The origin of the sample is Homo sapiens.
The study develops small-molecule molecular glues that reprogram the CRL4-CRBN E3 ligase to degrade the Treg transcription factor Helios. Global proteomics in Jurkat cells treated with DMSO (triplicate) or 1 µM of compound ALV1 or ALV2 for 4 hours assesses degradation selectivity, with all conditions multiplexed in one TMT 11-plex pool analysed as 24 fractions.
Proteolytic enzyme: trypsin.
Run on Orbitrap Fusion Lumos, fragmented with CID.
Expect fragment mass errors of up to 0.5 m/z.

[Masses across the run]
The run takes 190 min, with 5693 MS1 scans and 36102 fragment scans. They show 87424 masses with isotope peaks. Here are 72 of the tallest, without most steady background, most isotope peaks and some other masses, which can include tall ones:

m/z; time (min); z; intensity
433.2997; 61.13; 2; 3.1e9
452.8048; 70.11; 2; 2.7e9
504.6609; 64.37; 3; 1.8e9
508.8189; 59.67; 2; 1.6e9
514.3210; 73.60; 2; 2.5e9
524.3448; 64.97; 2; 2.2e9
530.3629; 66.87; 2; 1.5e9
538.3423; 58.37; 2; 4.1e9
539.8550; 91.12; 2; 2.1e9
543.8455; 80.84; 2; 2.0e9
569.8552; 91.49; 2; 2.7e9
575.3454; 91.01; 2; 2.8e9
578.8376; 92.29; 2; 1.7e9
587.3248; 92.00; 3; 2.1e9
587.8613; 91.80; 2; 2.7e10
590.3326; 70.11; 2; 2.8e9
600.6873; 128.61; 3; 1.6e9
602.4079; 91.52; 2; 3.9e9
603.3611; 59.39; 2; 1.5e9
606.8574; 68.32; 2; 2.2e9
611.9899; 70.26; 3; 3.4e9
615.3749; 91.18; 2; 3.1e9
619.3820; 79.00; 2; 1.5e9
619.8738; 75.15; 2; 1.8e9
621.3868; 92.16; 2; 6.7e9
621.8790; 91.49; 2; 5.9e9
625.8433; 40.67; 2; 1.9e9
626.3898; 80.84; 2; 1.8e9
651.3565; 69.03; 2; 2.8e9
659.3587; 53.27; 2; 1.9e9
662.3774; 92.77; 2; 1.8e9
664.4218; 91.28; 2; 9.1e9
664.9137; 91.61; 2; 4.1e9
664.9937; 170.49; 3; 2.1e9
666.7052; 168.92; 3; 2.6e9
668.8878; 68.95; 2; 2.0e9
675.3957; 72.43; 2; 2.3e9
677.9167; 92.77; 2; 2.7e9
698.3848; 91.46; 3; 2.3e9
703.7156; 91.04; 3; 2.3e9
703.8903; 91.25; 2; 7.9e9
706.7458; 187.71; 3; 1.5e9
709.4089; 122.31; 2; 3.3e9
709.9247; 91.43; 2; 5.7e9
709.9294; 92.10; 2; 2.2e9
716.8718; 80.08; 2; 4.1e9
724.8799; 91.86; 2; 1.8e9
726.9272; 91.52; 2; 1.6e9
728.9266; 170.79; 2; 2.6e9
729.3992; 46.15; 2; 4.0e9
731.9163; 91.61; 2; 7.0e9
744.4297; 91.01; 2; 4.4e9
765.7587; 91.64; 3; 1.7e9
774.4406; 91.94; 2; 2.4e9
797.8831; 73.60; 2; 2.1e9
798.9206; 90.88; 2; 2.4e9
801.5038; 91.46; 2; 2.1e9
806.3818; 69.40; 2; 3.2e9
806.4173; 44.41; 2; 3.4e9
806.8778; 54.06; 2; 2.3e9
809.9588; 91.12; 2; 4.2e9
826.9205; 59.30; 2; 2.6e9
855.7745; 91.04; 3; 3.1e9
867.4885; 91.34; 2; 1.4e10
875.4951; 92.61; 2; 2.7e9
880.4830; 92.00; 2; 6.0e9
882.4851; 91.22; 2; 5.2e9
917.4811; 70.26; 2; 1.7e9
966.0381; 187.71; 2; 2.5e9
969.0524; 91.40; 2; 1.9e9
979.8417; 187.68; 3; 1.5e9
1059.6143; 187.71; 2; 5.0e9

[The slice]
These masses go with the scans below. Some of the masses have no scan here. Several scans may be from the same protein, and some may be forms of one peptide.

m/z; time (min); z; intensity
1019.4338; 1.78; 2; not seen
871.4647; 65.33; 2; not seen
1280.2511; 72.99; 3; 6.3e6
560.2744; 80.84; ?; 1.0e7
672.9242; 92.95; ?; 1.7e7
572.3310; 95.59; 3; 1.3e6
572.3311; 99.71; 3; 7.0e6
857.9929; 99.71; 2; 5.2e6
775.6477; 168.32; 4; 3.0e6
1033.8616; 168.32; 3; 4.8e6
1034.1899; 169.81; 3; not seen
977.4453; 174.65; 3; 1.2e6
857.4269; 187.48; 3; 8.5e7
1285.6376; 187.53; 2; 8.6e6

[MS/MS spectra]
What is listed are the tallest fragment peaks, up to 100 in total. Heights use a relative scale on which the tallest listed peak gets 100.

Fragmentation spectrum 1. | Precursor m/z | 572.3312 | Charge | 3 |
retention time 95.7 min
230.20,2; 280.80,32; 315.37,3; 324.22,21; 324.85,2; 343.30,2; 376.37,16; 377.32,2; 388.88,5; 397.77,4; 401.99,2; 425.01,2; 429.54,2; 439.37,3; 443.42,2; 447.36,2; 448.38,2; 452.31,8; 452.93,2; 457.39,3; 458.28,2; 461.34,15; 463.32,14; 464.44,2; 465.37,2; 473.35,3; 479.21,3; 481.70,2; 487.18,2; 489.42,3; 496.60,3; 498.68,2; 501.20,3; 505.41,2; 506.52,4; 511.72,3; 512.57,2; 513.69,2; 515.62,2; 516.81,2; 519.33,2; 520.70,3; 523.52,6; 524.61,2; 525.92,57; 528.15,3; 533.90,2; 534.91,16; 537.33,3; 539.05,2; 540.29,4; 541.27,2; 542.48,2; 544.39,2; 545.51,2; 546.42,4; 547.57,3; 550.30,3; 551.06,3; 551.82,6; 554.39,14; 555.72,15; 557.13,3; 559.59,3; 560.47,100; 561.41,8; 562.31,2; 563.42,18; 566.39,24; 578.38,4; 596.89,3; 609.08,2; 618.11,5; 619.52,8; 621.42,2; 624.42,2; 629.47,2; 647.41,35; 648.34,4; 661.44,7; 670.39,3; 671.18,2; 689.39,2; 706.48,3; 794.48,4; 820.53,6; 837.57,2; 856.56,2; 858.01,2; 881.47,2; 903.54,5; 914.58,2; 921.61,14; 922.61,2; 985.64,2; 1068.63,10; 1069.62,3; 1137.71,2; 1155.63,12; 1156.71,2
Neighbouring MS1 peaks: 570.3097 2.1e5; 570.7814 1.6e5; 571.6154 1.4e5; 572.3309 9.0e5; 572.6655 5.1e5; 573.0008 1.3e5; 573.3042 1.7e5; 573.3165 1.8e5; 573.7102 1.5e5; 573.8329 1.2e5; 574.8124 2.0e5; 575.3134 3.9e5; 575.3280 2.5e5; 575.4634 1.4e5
Leading candidate: [TMT6plex]-IYISNTFSPSK[TMT6plex] [0.99]
Protein: SWI/SNF-related matrix-associated actin-dependent regulator of chromatin subfamily D member 2 (SMARCD2, Q92925)
Fragment assignments: 560.47 is y3+ | 525.92 is b7-H2O++ | 647.41 is y4+ | 280.80 is y3++ | 566.39 is precursor-H2O+++ | 324.22 is y4++ | 376.37 is y1+ | 534.91 is b7++ | 461.34 is b6++ | 463.32 is y2+ | 921.61 is b6+ | 1155.63 is b8+ | 1068.63 is b7+ | 619.52 is b3+ | 561.41 is y3+ isotope | 820.53 is b5+ | 903.54 is b6-H2O+ | 578.38 is b8++ | 397.77 is y5++ | 648.34 is y4+ isotope | 794.48 is y5+ | 670.39 is b10++ | 1069.62 is b7+ isotope | 706.48 is b4+ | 1156.71 is b8+ isotope | 922.61 is b6+ isotope | 377.32 is y1+ isotope | 464.44 is y2+ isotope

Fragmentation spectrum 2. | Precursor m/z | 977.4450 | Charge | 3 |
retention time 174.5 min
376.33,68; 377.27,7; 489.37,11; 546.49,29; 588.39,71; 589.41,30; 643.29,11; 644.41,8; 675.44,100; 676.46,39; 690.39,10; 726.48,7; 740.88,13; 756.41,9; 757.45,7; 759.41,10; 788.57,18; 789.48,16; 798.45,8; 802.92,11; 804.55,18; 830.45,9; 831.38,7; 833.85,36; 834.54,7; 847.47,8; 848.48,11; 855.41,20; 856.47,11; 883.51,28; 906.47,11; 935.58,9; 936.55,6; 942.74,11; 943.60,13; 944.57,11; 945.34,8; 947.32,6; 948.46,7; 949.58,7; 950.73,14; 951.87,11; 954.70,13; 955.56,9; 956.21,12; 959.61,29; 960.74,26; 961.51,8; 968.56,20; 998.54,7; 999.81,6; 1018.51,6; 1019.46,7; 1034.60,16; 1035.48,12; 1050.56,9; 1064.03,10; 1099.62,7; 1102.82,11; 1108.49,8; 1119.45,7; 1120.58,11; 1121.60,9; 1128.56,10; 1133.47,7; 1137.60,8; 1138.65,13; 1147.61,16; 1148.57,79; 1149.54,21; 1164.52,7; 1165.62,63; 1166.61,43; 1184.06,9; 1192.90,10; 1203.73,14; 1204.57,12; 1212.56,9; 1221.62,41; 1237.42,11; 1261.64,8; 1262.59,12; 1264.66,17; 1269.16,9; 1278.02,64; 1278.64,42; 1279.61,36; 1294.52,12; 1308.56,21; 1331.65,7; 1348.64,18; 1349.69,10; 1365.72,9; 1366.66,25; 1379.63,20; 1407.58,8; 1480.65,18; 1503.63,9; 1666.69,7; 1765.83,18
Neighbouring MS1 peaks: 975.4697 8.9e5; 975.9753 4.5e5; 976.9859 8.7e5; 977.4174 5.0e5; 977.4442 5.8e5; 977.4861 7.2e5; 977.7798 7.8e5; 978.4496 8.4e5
Leading candidate: [TMT6plex]-DPDMAM[Oxidation]EIC[Carbamidomethyl]ATDAVDDMEEGLK[TMT6plex] [0.70]; else [TMT6plex]-DPDM[Oxidation]AMEIC[Carbamidomethyl]ATDAVDDMEEGLK[TMT6plex] [0.25]
Protein: Pre-rRNA-processing protein TSR1 homolog (TSR1, Q2NL82)
Fragment assignments, taking the likeliest candidate: 675.44 is y4+ | 1148.57 is b8+ | 376.33 is y1+ | 1278.02 is b21++ | 1165.62 is y8+ | 1166.61 is y8+ isotope | 1221.62 is b20++ | 676.46 is y4+ isotope | 833.85 is b13++ | 546.49 is y3+ | 1308.56 is b9+ | 1149.54 is b8+ isotope | 1379.63 is b10+ | 804.55 is y5+ | 1765.83 is b14+ | 1480.65 is b11+ | 1264.66 is y9+ | 1147.61 is y8-H2O+ | 740.88 is b11++ | 489.37 is y2+ | 906.47 is b6+ | 1120.58 is a8+ | 759.41 is b5+ | 1192.90 is b19++ | 1064.03 is b17++ | 1128.56 is b18++ | 935.58 is y6+ | 1212.56 is b20-H2O++ | 1050.56 is y7+ | 1269.16 is b21-H2O++ | 1184.06 is b19-H2O++ | 798.45 is b12++ | 948.46 is y15++ | 1119.45 is b18-H2O++ | 377.27 is y1+ isotope | 998.54 is b16++ | 1666.69 is b13+ | 936.55 is y6+ isotope

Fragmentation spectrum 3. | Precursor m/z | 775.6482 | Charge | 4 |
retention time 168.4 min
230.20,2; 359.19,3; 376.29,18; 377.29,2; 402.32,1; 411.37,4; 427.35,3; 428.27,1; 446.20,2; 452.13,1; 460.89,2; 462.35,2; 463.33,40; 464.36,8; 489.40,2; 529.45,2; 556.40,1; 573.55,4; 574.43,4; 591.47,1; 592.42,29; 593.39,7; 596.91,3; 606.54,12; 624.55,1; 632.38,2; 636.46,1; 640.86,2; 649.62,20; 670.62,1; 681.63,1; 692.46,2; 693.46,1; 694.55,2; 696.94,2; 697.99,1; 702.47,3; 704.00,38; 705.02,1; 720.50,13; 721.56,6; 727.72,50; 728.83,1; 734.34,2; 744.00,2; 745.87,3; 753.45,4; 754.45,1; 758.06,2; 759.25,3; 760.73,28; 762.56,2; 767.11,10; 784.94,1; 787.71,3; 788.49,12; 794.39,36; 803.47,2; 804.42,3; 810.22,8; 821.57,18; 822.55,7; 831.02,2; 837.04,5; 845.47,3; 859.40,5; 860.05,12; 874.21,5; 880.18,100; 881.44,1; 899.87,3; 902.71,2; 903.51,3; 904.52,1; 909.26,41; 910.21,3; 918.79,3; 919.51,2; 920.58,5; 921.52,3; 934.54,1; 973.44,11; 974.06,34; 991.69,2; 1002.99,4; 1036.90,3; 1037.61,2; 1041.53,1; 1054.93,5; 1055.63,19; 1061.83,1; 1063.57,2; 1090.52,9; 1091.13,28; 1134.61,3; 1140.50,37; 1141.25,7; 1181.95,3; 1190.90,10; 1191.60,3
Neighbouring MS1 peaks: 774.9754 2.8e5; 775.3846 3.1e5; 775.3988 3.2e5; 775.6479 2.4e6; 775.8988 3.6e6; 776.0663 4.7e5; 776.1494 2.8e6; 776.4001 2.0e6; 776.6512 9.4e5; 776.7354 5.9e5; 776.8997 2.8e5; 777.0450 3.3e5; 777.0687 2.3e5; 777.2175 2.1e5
Leading candidate: [TMT6plex]-FDLVYHNENGAEVVEYAVTQESK[TMT6plex] [0.99]
Protein: Coilin (COIL, P38432)
Fragment assignments: 909.26 is b14++ | 463.33 is y2+ | 1140.50 is b18++ | 592.42 is y3+ | 376.29 is y1+ | 821.57 is y5+ | 720.50 is y4+ | 973.44 is b15++ | 1190.90 is b19++ | 1090.52 is b17++ | 810.22 is b12++ | 593.39 is y3+ isotope | 822.55 is y5+ isotope | 721.56 is y4+ isotope | 859.40 is b13++ | 920.58 is y6+ | 574.43 is y3-H2O+ | 411.37 is y5++ | 903.51 is y6-NH3+ | 921.52 is y6+ isotope | 702.47 is y4-H2O+ | 460.89 is y6++ | 803.47 is y5-H2O+ | 904.52 is y6-NH3+ isotope

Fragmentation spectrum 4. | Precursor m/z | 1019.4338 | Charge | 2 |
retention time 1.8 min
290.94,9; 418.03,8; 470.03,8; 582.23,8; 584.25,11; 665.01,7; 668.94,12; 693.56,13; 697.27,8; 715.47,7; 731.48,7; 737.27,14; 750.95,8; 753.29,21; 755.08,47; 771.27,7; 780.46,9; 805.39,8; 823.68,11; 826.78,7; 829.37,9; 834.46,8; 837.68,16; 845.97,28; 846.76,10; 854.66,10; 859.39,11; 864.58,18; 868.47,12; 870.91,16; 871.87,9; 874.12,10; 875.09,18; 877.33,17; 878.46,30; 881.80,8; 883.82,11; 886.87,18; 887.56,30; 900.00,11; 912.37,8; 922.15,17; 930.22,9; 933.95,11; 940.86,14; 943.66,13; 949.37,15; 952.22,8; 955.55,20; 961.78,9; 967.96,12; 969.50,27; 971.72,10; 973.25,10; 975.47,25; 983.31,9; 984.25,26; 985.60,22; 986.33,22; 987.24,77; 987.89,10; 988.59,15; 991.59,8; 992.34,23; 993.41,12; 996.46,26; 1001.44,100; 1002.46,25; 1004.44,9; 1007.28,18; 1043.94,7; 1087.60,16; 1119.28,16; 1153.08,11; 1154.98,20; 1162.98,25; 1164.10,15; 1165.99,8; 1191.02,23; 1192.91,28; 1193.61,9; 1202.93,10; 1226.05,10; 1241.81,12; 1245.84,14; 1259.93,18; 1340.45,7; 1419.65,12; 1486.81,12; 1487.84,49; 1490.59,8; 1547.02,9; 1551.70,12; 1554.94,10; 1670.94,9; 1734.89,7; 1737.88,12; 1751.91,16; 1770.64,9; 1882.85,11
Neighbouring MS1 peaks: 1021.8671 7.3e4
Leading candidate: unassigned

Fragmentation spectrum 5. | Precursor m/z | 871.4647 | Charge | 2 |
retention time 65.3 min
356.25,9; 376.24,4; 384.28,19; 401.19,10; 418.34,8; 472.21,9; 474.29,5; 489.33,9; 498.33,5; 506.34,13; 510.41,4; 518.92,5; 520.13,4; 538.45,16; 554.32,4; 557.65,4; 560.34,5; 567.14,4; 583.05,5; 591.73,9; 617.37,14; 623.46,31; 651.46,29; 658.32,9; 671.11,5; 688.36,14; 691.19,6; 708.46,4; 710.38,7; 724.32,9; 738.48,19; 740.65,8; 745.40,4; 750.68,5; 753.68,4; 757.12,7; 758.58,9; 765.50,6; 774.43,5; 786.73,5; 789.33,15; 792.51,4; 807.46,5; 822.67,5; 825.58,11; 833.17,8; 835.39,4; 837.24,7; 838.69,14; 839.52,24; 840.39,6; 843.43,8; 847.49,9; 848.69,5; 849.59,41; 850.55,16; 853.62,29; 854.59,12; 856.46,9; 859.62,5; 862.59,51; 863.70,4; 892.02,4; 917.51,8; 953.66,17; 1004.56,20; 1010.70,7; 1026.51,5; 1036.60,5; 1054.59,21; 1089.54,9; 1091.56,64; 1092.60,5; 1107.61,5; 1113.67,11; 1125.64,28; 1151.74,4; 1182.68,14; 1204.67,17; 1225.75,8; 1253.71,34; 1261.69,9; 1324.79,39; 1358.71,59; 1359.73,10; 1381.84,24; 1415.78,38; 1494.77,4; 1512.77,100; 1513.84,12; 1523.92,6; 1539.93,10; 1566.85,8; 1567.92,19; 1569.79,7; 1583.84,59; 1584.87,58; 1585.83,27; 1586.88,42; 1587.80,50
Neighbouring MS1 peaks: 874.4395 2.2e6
Leading candidate: [TMT6plex]-PGPGLSSQTAGAAGWR [0.99]
Protein: Coilin (COIL, P38432)
Fragment assignments: 1091.56 is y11+ | 1358.71 is y14+ | 862.59 is precursor-H2O++ | 1324.79 is b13+ | 1415.78 is y15+ | 1253.71 is b12+ | 623.46 is a5+ | 651.46 is b5+ | 1125.64 is b10+ | 1381.84 is b14+ | 1054.59 is b9+ | 1004.56 is y10+ | 384.28 is b2+ | 738.48 is b6+ | 1567.92 is b15+ | 1204.67 is y12+ | 953.66 is b8+ | 538.45 is b4+ | 789.33 is y8+ | 1182.68 is b11+ | 617.37 is y6+ | 688.36 is y7+ | 825.58 is b7+ | 401.19 is y3-NH3+ | 1359.73 is y14+ isotope | 489.33 is y4+ | 472.21 is y4-NH3+ | 356.25 is a2+ | 1261.69 is y13+ | 917.51 is y9+ | 418.34 is y3+ | 1225.75 is a12+ | 1036.60 is b9-H2O+ | 807.46 is b7-H2O+ | 1107.61 is b10-H2O+ | 560.34 is y5+ | 1092.60 is y11+ isotope | 510.41 is a4+ | 708.46 is y15++

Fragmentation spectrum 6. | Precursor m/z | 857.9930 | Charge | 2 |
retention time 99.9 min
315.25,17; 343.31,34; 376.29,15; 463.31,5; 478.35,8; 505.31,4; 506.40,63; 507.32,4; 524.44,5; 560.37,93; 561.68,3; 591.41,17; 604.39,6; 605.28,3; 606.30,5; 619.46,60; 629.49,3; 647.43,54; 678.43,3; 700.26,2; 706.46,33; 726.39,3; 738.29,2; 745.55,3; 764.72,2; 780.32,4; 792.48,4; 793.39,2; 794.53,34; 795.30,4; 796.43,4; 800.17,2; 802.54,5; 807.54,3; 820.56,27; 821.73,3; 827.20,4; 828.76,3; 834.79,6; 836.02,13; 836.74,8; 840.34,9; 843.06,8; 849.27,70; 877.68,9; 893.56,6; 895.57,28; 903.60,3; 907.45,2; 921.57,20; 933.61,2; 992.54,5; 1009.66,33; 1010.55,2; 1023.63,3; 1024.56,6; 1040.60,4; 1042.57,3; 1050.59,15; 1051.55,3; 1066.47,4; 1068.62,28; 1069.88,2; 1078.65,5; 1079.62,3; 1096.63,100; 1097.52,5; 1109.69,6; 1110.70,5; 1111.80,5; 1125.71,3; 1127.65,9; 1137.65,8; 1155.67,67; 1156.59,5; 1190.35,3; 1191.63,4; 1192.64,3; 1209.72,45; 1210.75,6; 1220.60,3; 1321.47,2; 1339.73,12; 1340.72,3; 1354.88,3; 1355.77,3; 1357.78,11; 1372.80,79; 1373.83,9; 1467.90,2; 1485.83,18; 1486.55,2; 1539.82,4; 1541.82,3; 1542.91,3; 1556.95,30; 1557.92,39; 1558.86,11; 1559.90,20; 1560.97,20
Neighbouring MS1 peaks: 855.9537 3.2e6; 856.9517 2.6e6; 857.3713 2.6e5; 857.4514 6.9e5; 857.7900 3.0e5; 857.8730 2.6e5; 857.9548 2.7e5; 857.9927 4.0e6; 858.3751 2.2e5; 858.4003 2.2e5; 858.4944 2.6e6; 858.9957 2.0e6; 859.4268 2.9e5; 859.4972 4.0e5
The same neutral mass as scan 1, at another charge, but 4 min later. The peaks in common include scan 1's b6+, b7+, b8+, y1+, y2+, y3+, y4+ and y5+.
Leading candidate: [TMT6plex]-IYISNTFSPSK[TMT6plex] [0.99]
Protein: SWI/SNF-related matrix-associated actin-dependent regulator of chromatin subfamily D member 2 (SMARCD2, Q92925)
Fragment assignments: 1096.63 is y8+ | 560.37 is y3+ | 1372.80 is y10+ | 849.27 is precursor-H2O++ | 1155.67 is b8+ | 506.40 is b2+ | 619.46 is b3+ | 647.43 is y4+ | 1209.72 is y9+ | 794.53 is y5+ | 343.31 is b1+ | 1009.66 is y7+ | 706.46 is b4+ | 895.57 is y6+ | 1068.62 is b7+ | 820.56 is b5+ | 921.57 is b6+ | 315.25 is a1+ | 591.41 is a3+ | 376.29 is y1+ | 1050.59 is b7-H2O+ | 1339.73 is b10+ | 1127.65 is a8+ | 1373.83 is y10+ isotope | 478.35 is a2+ | 1137.65 is b8-H2O+ | 893.56 is a6+ | 1210.75 is y9+ isotope | 1156.59 is b8+ isotope | 802.54 is b5-H2O+ | 1078.65 is y8-H2O+ | 1097.52 is y8+ isotope | 992.54 is y7-NH3+ | 463.31 is y2+ | 1191.63 is y9-H2O+ | 507.32 is b2+ isotope | 505.31 is y7++ | 1040.60 is a7+ | 629.49 is y4-H2O+ | 1340.72 is b10+ isotope | 903.60 is b6-H2O+ | 821.73 is b5+ isotope | 1010.55 is y7+ isotope

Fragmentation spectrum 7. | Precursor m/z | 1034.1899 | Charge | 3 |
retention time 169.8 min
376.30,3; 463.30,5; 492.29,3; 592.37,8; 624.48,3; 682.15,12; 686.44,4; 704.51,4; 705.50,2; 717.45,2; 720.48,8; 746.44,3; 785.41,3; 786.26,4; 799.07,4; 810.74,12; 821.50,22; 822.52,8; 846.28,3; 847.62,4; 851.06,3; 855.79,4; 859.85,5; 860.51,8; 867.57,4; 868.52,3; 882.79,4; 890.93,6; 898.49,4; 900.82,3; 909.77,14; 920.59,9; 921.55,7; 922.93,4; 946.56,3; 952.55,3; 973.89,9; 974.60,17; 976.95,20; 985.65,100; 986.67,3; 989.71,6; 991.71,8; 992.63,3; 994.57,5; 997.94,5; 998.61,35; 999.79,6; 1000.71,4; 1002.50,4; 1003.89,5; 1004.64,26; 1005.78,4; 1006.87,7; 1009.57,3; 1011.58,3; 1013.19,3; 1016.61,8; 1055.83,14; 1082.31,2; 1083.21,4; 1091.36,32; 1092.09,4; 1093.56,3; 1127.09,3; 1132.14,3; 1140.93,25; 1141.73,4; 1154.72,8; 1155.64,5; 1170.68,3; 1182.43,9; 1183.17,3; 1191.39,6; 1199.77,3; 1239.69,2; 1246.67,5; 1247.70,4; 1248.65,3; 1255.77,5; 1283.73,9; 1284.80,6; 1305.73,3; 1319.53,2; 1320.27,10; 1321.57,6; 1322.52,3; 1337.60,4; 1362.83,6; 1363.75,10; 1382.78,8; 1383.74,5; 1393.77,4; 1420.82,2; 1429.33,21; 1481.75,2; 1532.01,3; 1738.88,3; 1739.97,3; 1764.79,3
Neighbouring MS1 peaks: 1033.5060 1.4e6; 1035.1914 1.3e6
Compared with scan 3, this peptide measures about 0.98 Da heavier. Shared peaks include that scan's b15++, b18++, y1+, y2+, y3+, y4+, y5+ and y6+.
Leading candidate: [TMT6plex]-FDLVYHNEN[Deamidated]GAEVVEYAVTQESK[TMT6plex] [0.95]
Protein: Coilin (COIL, P38432)
Fragment assignments: 1091.36 is b17++ | 1004.64 is b6+ | 1140.93 is b18++ | 821.50 is y5+ | 909.77 is b14++ | 1055.83 is b16++ | 810.74 is b12++ | 682.15 is b9++ | 1182.43 is b19-H2O++ | 920.59 is y6+ | 1283.73 is y9+ | 973.89 is b15++ | 822.52 is y5+ isotope | 991.71 is y7+ | 1154.72 is y8+ | 720.48 is y4+ | 1382.78 is y10+ | 592.37 is y3+ | 921.55 is y6+ isotope | 1284.80 is y9+ isotope | 1383.74 is y10+ isotope | 463.30 is y2+ | 1155.64 is y8+ isotope | 686.44 is b4-H2O+ | 1005.78 is b6+ isotope | 704.51 is b4+ | 867.57 is b5+ | 376.30 is y1+ | 1738.88 is y14+ | 1739.97 is y14+ isotope | 492.29 is b2+ | 992.63 is y7+ isotope

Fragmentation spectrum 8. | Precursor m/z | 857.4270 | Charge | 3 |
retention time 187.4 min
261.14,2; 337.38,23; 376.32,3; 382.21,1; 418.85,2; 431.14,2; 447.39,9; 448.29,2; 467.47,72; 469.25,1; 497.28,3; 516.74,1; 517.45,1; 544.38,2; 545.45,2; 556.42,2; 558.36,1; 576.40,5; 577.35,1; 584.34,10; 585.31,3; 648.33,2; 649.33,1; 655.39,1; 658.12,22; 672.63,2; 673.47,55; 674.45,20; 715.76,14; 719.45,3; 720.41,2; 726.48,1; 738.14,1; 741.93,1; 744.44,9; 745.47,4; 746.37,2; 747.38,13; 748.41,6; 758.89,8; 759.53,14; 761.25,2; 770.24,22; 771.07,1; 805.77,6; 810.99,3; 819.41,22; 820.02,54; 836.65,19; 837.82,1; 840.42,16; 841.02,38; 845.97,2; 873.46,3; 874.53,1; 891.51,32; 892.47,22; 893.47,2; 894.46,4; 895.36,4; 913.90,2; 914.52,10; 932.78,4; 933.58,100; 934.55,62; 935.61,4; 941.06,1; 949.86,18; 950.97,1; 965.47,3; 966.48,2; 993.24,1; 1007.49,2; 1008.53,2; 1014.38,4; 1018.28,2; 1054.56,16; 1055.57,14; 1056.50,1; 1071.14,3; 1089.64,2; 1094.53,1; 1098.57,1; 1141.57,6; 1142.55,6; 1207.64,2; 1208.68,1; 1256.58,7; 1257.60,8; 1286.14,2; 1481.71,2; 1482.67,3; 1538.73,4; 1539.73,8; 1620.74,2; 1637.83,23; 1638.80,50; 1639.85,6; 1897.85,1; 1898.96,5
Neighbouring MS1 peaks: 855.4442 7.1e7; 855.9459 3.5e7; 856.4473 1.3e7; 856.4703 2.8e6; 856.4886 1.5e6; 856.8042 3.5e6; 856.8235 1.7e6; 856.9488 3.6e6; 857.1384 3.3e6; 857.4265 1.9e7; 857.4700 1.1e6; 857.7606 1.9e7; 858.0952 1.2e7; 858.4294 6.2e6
Leading candidate: GPFELEAFYSDPQGVPYPEAK[TMT6plex] [0.99]
Protein: Heat shock protein 105 kDa (HSPH1, Q92598)
Fragment assignments: 933.58 is y6+ | 467.47 is y6++ | 934.55 is y6+ isotope | 673.47 is y4+ | 891.51 is b8+ | 1637.83 is b15+ | 337.38 is y4++ or b6++ | 658.12 is y10++ | 819.41 is b15++ | 770.24 is b14++ | 892.47 is b8+ isotope | 674.45 is y4+ isotope | 836.65 is y5+ | 949.86 is y15++ or b17++ | 1054.56 is b9+ | 840.42 is y13++ | 715.76 is y11++ | 447.39 is y2+ | 744.44 is b7+ | 758.89 is y12++ | 1256.58 is b11+ | 1141.57 is b10+ | 576.40 is y3+ | 745.47 is b7+ isotope | 1538.73 is b14+ | 376.32 is y1+ | 873.46 is b8-H2O+ | 913.90 is y14++ | 545.45 is y8++ | 544.38 is b5+ | 431.14 is b4+ | 1481.71 is b13+ | 448.29 is y2+ isotope | 874.53 is b8-H2O+ isotope | 837.82 is y5+ isotope | 577.35 is y3+ isotope

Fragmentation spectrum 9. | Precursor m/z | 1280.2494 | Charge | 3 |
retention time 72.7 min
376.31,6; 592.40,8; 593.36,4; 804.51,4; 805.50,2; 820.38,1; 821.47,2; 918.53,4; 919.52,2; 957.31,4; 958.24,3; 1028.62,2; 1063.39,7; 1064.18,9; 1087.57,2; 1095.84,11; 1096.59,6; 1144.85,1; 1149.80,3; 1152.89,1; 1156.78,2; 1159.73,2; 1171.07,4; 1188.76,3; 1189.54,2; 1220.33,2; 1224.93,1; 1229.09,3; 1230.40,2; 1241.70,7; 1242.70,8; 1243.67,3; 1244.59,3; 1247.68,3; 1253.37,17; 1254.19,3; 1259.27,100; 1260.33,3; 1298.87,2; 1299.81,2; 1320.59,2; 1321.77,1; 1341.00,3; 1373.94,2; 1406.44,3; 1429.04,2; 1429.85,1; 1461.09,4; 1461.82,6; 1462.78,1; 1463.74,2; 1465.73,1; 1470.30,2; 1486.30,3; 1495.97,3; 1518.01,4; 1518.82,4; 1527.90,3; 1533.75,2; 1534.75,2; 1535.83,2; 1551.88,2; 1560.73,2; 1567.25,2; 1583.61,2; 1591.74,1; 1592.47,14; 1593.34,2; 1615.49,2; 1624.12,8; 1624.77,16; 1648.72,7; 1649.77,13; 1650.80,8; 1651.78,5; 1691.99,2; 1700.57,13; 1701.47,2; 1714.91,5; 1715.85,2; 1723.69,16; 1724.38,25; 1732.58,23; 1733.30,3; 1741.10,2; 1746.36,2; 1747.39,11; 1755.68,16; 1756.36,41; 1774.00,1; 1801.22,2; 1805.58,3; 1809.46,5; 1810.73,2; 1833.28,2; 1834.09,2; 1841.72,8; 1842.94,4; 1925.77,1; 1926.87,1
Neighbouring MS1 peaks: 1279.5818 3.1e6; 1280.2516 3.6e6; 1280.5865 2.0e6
Leading candidate: [TMT6plex]-VPTEENEMSSEADM[Oxidation]EC[Carbamidomethyl]LN[Deamidated]QRPPENPDTDK[TMT6plex] isolated at M+1 [0.65]; else [TMT6plex]-VPTEENEMSSEADM[Oxidation]EC[Carbamidomethyl]LNQ[Deamidated]RPPENPDTDK[TMT6plex] isolated at M+1 [0.15]; else [TMT6plex]-VPTEENEMSSEADM[Oxidation]EC[Carbamidomethyl]LNQRPPEN[Deamidated]PDTDK[TMT6plex] isolated at M+1 [0.05]; else another sequence or form [0.15]
Protein: Heat shock protein 105 kDa (HSPH1, Q92598)
Fragment assignments, taking the likeliest candidate: 1253.37 is y19++ | 1755.68 is y28++ | 1723.69 is b28-NH3++ | 1095.84 is y16++ | 592.40 is y3+ | 1648.72 is b13+ | 1241.70 is y9+ | 376.31 is y1+ | 593.36 is y3+ isotope | 918.53 is y6+ | 804.51 is y5+ | 1188.76 is y18++ | 1028.62 is b7+ | 919.52 is y6+ isotope | 1159.73 is b8+

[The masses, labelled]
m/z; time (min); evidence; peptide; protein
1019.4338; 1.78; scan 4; no label; -
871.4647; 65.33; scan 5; [TMT6plex]-PGPGLSSQTAGAAGWR; COIL
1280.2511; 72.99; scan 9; [TMT6plex]-VPTEENEMSSEADM[Oxidation]EC[Carbamidomethyl]LN[Deamidated]QRPPENPDTDK[TMT6plex] isolated at M+1 (uncertain); HSPH1
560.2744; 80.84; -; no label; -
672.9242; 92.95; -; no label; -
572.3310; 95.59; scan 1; [TMT6plex]-IYISNTFSPSK[TMT6plex]; SMARCD2
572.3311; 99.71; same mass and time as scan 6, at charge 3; [TMT6plex]-IYISNTFSPSK[TMT6plex]; SMARCD2
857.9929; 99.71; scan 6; [TMT6plex]-IYISNTFSPSK[TMT6plex]; SMARCD2
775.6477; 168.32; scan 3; [TMT6plex]-FDLVYHNENGAEVVEYAVTQESK[TMT6plex]; COIL
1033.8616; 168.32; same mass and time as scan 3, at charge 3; [TMT6plex]-FDLVYHNENGAEVVEYAVTQESK[TMT6plex]; COIL
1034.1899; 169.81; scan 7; [TMT6plex]-FDLVYHNEN[Deamidated]GAEVVEYAVTQESK[TMT6plex]; COIL
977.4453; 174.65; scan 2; [TMT6plex]-DPDMAM[Oxidation]EIC[Carbamidomethyl]ATDAVDDMEEGLK[TMT6plex] (site uncertain); TSR1
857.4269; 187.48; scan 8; GPFELEAFYSDPQGVPYPEAK[TMT6plex]; HSPH1
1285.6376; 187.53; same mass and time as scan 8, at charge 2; GPFELEAFYSDPQGVPYPEAK[TMT6plex]; HSPH1

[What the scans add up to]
- Scans 3, 5 and 7: 2 peptides of Coilin (COIL, P38432). These scans cover residues 353-368 and 527-549 of its 576 residues.
- Scans 8 and 9: 2 peptides of Heat shock protein 105 kDa (HSPH1, Q92598). These scans cover residues 438-458 and 501-529 of its 858 residues.